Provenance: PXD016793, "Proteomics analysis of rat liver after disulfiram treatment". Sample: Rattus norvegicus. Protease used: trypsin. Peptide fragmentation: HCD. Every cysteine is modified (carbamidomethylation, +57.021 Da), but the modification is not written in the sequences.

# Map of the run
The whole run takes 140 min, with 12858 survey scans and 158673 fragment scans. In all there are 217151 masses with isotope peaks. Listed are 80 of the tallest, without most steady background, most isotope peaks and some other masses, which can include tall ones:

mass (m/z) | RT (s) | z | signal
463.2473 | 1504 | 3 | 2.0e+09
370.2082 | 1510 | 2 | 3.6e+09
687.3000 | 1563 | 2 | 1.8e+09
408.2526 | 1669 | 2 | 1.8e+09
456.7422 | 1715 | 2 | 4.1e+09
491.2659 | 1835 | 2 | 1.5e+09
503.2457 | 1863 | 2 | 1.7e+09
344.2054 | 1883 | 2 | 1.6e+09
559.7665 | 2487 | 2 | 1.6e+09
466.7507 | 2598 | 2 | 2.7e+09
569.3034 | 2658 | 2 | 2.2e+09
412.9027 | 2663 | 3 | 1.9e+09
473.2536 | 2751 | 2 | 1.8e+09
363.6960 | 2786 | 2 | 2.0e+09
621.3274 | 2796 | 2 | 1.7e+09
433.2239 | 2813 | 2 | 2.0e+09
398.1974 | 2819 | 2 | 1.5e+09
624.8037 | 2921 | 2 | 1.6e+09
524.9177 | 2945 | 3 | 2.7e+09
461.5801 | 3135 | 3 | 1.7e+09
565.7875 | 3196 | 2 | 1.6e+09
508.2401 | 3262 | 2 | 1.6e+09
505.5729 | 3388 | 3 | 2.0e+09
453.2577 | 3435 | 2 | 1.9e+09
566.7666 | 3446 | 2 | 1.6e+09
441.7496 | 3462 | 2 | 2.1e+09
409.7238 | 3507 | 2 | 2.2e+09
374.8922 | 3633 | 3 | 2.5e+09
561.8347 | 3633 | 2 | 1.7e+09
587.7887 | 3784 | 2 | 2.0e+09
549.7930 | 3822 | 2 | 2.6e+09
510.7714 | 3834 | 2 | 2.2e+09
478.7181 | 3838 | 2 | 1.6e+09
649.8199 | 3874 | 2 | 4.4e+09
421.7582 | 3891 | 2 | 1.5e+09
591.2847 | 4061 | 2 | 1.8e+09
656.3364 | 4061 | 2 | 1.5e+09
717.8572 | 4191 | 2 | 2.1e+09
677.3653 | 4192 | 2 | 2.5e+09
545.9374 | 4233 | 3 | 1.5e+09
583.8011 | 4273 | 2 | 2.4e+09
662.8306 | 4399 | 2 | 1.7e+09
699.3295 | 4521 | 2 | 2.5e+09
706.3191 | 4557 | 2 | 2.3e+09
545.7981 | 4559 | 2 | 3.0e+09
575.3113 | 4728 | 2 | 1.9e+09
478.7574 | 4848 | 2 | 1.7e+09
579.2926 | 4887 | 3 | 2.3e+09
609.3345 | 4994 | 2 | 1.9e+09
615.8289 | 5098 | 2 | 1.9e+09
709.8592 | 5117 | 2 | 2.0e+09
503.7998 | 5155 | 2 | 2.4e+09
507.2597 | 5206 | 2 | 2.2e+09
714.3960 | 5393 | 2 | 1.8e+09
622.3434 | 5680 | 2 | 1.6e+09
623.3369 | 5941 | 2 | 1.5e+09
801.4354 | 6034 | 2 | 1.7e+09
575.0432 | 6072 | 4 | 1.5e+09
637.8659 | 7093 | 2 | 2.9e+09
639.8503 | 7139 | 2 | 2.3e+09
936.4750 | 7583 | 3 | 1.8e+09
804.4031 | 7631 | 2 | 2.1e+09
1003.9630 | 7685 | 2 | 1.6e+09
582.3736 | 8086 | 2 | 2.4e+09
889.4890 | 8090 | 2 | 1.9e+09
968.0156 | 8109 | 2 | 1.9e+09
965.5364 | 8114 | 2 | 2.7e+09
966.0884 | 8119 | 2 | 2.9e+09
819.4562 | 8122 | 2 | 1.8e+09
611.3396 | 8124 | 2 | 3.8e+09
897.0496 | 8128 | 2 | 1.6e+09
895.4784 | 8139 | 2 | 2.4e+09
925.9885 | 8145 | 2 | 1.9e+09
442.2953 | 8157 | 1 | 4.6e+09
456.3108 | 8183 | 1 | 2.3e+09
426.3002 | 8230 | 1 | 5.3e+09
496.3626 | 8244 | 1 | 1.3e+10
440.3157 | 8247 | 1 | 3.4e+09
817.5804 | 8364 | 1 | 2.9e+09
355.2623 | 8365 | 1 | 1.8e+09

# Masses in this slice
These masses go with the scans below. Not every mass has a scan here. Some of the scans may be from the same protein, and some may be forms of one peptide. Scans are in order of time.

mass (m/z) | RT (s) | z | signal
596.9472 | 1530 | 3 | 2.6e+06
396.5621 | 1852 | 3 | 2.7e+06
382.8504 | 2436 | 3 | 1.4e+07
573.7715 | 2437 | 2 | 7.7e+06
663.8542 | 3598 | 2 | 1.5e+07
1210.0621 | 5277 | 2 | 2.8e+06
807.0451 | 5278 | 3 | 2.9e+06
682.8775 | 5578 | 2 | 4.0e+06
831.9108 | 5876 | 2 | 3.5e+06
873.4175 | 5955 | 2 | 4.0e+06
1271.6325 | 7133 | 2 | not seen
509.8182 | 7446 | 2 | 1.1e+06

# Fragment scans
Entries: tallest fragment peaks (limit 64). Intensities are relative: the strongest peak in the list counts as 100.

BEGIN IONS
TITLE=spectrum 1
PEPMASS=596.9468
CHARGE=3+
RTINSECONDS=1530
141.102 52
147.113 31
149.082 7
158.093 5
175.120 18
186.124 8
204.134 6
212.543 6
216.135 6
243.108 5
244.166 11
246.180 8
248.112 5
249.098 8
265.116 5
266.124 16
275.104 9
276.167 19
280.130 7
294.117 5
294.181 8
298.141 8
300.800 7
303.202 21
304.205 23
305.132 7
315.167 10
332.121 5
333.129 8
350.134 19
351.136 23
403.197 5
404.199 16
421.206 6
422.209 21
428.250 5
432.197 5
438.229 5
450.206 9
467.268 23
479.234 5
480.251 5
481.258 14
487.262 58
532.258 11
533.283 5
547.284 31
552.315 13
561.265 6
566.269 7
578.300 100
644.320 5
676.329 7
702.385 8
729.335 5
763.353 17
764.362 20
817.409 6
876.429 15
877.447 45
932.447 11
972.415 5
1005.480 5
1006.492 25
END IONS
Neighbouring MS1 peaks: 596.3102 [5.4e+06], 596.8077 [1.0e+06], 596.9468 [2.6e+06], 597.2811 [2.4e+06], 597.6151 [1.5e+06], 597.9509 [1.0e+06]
Peak annotations: 175.120 -> y1 +R | 487.262 -> y4 +PSQ | 702.385 -> y6 +SK | 817.409 -> y7 +D | 932.447 -> y8 +D | 266.124 -> b2 +HQ | 479.234 -> b4 +NV | 566.269 -> b5 +S | 729.335 -> b6 +Y | 972.415 -> b8 +QD | 158.093 -> y1-NH3 | 248.112 -> b2-H2O | 249.098 -> b2-NH3
Candidates, best first:
1. HQNVSYQDDSKPSQR 0.99

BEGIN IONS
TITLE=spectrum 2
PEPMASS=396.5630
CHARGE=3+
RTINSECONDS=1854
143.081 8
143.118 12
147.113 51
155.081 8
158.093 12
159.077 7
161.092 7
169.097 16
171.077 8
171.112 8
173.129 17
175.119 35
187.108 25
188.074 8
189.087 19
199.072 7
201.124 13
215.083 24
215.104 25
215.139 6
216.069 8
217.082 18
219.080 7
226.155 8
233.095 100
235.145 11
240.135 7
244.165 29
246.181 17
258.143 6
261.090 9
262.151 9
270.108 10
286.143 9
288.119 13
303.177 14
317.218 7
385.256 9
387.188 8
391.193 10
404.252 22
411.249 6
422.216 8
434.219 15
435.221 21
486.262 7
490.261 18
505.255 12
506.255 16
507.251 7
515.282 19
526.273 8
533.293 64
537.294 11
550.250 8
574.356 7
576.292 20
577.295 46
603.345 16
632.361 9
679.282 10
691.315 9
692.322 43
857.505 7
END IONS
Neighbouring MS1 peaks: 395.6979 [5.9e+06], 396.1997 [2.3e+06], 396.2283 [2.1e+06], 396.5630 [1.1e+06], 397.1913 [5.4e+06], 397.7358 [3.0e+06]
Peak annotations: 147.113 -> y1 +K | 244.165 -> y2 +P | 857.505 -> y7 | 537.294 -> y9^2+ +SE | 201.124 -> b2 +IS | 226.155 -> y2-H2O | 173.129 -> a2
Candidates, best first:
1. ISEEDKLKPK as its M+1 isotope 0.65

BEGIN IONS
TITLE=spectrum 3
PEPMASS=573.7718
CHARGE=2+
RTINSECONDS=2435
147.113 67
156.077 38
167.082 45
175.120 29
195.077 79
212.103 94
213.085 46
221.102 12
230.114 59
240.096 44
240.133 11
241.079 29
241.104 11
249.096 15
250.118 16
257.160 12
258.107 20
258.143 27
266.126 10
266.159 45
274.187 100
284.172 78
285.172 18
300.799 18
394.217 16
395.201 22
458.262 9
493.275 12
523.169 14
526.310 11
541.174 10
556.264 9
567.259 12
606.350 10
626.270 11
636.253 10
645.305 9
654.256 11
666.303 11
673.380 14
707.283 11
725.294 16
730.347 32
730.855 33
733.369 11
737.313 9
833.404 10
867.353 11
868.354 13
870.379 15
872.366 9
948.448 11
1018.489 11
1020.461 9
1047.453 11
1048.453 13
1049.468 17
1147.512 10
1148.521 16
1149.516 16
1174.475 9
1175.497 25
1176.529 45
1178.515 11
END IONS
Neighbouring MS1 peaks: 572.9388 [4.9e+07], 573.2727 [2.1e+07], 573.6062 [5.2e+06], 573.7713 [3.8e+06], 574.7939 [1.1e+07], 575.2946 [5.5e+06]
Peak annotations: 147.113 -> y1 +K | 493.275 -> y4 +AFQ | 606.350 -> y5 +L | 541.174 -> b4 | 654.256 -> b5 +L | 725.294 -> b6 +A | 872.366 -> b7 +F | 258.143 -> y2-NH3 | 523.169 -> b4-H2O | 636.253 -> b5-H2O | 707.283 -> b6-H2O
Candidates, best first:
1. ECNHLAFQK 0.90

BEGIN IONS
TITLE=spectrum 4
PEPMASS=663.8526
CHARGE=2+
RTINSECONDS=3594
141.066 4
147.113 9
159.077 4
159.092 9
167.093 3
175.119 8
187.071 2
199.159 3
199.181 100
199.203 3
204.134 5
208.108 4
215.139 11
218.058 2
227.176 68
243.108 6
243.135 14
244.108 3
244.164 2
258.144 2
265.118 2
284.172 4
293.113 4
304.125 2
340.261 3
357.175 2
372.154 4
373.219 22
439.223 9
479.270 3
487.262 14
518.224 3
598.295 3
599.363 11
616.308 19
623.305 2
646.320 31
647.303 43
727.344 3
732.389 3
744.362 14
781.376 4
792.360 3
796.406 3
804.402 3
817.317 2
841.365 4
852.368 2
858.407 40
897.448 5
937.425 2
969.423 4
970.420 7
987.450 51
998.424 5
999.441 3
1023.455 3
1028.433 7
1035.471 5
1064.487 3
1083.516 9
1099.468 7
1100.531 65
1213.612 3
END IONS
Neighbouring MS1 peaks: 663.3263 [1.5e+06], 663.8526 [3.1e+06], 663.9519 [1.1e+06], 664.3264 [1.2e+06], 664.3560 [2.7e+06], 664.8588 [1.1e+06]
Peak annotations: 373.219 -> y3 +PRT | 487.262 -> y4 +N | 616.308 -> y5 +E | 744.362 -> y6 +Q | 858.407 -> y7 +N | 987.450 -> y8 +E | 1100.531 -> y9 +I | 1213.612 -> y10 +I | 227.176 -> b2 +LI | 340.261 -> b3 +I | 598.295 -> y5-H2O | 727.344 -> y6-NH3 | 970.420 -> y8-NH3 | 1083.516 -> y9-NH3 | 199.181 -> a2 | 215.139 -> internal-IE-CO | 243.108 -> internal-NQ | 243.135 -> internal-IE | 357.175 -> internal-IEN | 372.154 -> internal-ENQ
Candidates, best first:
1. LIIENQENPRT 0.99

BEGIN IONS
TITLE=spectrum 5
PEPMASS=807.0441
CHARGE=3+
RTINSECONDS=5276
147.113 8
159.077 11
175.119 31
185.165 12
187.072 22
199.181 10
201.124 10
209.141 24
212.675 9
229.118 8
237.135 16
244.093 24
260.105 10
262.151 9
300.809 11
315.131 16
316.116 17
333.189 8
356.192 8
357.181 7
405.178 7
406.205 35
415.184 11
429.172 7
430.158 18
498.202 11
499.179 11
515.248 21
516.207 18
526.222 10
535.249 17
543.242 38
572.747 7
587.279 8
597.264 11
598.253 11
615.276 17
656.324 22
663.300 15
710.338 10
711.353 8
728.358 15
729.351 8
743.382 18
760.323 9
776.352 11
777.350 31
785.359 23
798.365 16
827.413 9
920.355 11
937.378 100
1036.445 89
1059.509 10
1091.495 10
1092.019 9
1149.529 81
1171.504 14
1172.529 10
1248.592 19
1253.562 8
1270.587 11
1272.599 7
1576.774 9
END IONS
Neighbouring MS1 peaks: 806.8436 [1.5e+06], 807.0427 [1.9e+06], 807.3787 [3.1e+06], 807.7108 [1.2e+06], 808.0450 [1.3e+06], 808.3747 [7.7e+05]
Peak annotations: 175.119 -> y1 +R | 262.151 -> y2 +S | 406.205 -> y4 +GS | 535.249 -> y5 +E | 663.300 -> y6 +Q | 777.350 -> y7 +N | 937.378 -> y8 +C | 1036.445 -> y9 +V | 1149.529 -> y10 +L | 1248.592 -> y11 +V | 187.072 -> b2 +GE | 315.131 -> b3 +Q | 430.158 -> b4 +D | 543.242 -> b5 +L | 656.324 -> b6 +I | 1171.504 -> b11 | 1270.587 -> b12 +V | 760.323 -> y7-NH3 | 920.355 -> y8-NH3 | 1172.529 -> y21-H2O^2+ | 526.222 -> b5-NH3 | 1253.562 -> b12-NH3 | 159.077 -> a2 | 515.248 -> a5 | 201.124 -> internal-IS | 229.118 -> internal-DL | 244.093 -> internal-QD | 260.105 -> internal-VC | 356.192 -> internal-QQV | 429.172 -> internal-N[Deamidated]GQQ
Candidates, best first:
1. GEQDLISN[Deamidated]GQQVLVCNQEGSSR 0.90

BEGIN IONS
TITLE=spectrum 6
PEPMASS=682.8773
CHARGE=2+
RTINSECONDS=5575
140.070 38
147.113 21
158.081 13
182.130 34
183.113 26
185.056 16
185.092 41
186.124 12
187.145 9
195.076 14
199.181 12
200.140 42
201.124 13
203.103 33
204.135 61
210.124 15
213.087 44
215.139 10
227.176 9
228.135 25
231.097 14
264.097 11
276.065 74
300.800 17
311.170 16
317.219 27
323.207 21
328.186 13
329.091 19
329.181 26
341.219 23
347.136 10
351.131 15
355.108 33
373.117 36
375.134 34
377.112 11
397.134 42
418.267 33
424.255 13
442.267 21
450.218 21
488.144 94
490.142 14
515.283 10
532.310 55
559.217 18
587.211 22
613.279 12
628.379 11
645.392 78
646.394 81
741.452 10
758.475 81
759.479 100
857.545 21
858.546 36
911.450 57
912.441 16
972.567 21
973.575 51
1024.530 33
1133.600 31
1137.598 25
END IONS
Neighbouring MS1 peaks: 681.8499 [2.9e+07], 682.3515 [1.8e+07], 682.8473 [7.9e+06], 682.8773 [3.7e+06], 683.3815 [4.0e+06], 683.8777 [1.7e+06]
Peak annotations: 147.113 -> y1 +K | 450.218 -> y4 +STD | 613.279 -> y5 +Y | 911.450 -> y8 +GQL | 1024.530 -> y9 +I | 1137.598 -> y10 +L | 228.135 -> b2 +QV | 341.219 -> b3 +L | 210.124 -> b2-H2O | 323.207 -> b3-H2O | 200.140 -> a2
Candidates, best first:
1. QVLIGQLYSTDK 0.99
Further peaks fit a co-eluting peptide: ETCDVIINTLGK/2 at m/z 681.85, with 204.135 -> y2 | 231.097 -> b2 | 317.219 -> y3 | 418.267 -> y4 | 532.310 -> y5 | 645.392 -> y6 | 758.475 -> y7 | 857.545 -> y8 | 972.567 -> y9

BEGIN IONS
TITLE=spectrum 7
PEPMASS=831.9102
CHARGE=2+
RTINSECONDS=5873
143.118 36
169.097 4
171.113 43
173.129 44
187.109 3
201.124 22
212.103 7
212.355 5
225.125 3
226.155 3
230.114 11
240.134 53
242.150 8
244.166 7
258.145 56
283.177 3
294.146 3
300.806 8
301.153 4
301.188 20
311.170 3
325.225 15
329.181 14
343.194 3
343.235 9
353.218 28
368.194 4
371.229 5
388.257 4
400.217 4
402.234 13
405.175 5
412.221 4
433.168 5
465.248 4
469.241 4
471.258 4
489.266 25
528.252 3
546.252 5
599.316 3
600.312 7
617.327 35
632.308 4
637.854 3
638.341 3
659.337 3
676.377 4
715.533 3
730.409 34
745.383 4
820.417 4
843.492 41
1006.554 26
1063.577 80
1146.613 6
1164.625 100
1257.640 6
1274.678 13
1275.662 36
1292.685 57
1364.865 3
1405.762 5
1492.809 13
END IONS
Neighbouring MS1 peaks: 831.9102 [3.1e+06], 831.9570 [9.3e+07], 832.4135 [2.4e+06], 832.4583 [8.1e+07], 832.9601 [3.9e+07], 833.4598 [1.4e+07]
Peak annotations: none
Candidates, best first: no confident match
Part of the spectrum fits: AVSIQTGYLIQSTGPK/2 at m/z 831.96, with 171.113 -> b2 | 244.166 -> y2 | 258.145 -> b3 | 301.188 -> y3 | 371.229 -> b4 | 402.234 -> y4 | 489.266 -> y5 | 617.327 -> y6 | 730.409 -> y7 | 820.417 -> b8 | 843.492 -> y8 | 1006.554 -> y9 | 1063.577 -> y10 | 1164.625 -> y11 | 1292.685 -> y12 | 1405.762 -> y13 | 1492.809 -> y14

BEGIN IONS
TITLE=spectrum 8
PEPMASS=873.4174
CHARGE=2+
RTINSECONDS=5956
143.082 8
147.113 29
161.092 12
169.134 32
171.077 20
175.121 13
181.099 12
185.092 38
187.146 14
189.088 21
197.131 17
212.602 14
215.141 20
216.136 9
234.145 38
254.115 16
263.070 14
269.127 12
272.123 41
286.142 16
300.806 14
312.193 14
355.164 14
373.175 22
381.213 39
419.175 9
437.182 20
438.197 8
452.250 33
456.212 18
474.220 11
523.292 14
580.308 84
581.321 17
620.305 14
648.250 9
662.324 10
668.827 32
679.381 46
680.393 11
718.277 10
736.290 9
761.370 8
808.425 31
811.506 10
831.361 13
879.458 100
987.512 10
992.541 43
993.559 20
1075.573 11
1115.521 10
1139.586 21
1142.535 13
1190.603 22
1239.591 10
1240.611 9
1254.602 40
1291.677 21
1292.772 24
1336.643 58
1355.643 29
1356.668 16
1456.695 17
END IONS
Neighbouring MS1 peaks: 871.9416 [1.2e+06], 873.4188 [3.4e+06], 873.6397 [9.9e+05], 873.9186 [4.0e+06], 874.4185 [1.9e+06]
Peak annotations: 147.113 -> y1 +K | 234.145 -> y2 +S | 381.213 -> y3 +F | 452.250 -> y4 +A | 523.292 -> y5 +A | 580.308 -> y6 +G | 679.381 -> y7 +V | 808.425 -> y8 +E | 879.458 -> y9 +A | 992.541 -> y10 +I | 1139.586 -> y11 +M[Oxidation] | 1254.602 -> y12 +D | 1355.643 -> y13 +T | 1456.695 -> y14 +T | 189.088 -> b2 +ST | 216.136 -> y2-H2O | 1075.573 -> y11-CH4SO | 1190.603 -> y12-CH4SO | 171.077 -> b2-H2O | 272.123 -> b3-H2O | 373.175 -> b4-H2O | 474.220 -> b5-H2O | 736.290 -> b7-H2O | 161.092 -> a2 | 143.082 -> internal-AA | 263.070 -> internal-DM[Oxidation] | 286.142 -> internal-EVG | 419.175 -> internal-TTTD
Candidates, best first:
1. STTTTDM[Oxidation]IAEVGAAFSK 0.99

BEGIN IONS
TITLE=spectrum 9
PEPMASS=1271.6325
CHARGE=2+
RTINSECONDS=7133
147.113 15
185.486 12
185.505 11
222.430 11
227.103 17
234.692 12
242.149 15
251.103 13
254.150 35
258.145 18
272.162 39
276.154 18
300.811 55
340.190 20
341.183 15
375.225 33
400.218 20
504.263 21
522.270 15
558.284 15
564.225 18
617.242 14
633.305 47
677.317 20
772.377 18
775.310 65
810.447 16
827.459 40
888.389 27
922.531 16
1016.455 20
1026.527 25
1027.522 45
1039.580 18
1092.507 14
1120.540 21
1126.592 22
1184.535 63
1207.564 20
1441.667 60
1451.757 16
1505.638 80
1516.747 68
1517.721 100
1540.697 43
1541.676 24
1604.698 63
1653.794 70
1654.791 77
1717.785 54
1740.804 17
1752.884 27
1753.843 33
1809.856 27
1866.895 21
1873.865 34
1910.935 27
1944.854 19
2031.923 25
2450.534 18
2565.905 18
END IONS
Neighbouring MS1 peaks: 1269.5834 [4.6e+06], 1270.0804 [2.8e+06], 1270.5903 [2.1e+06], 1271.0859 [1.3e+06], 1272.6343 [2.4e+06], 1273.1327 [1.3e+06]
Peak annotations: 147.113 -> y1 +K | 276.154 -> y2 +E | 375.225 -> y3 +V | 504.263 -> y4 +E | 633.305 -> y5 +E | 1092.507 -> y10 | 1516.747 -> y14 | 1653.794 -> y15 +H | 1752.884 -> y16 +V | 251.103 -> b2 +SY | 564.225 -> b5 +SPE | 677.317 -> b6 +L | 1026.527 -> b9 +IVH | 258.145 -> y2-H2O | 772.377 -> b7-H2O | 340.190 -> internal-PEL | 1654.791 -> y15 M+1
Candidates, best first:
1. SYSPELIVHPVLDSSDAVEEVEK 0.99
Further peaks fit a co-eluting peptide: ISALQSAGVIVSM[Oxidation]SPAQLGTCM[Oxidation]YK/2 at m/z 1272.63, with 272.162 -> b3 | 617.242 -> y4 | 775.310 -> y6 | 827.459 -> b9 | 1016.455 -> y8 | 1505.638 -> y13

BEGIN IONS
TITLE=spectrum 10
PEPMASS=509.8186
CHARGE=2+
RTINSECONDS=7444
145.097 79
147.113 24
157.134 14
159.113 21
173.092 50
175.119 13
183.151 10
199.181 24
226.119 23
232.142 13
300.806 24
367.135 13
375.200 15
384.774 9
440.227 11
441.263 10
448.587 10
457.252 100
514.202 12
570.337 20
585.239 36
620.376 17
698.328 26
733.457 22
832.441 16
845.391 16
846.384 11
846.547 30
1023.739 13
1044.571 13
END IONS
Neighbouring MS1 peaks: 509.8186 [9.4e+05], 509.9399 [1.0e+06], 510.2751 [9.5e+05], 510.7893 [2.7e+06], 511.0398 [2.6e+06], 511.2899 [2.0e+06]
Peak annotations: 147.113 -> y1 +K | 620.376 -> y5 | 733.457 -> y6 +I | 846.547 -> y7 +L | 173.092 -> b2 +TA | 145.097 -> a2 | 375.200 -> internal-INF
Candidates, best first:
1. TALINFLVK 0.99

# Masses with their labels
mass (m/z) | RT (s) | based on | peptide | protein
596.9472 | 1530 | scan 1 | HQNVSYQDDSKPSQR | Aasdhppt
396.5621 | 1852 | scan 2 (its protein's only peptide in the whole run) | ISEEDKLKPK as its M+1 isotope (uncertain) | Lars2, if the peptide is right (rests on one peptide)
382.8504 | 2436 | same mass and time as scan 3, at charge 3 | ECNHLAFQK | Naxd
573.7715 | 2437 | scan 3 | ECNHLAFQK | Naxd
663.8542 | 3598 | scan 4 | LIIENQENPRT | Lyrm4
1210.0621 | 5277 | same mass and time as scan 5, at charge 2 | GEQDLISN[Deamidated]GQQVLVCNQEGSSR | Naxd
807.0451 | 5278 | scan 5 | GEQDLISN[Deamidated]GQQVLVCNQEGSSR | Naxd
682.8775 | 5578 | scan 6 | QVLIGQLYSTDK | Lyrm4
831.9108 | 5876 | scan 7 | unassigned | -
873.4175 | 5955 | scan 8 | STTTTDM[Oxidation]IAEVGAAFSK | Naxd
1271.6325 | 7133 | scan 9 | SYSPELIVHPVLDSSDAVEEVEK | Naxd
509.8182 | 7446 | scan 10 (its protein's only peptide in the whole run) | TALINFLVK | Lars2 (rests on one peptide)

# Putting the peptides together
- Scans 3, 5, 8 and 9: 4 peptides of ATP-dependent (S)-NAD(P)H-hydrate dehydratase (Naxd, D4AAT7). These scans cover residues 114-136, 243-264, 311-319 and 323-339 of its 343 residues.
- Scans 4 and 6: 2 peptides of LYR motif containing 4 (Lyrm4, D3ZYM7). These scans cover residues 69-91 of its 91 residues.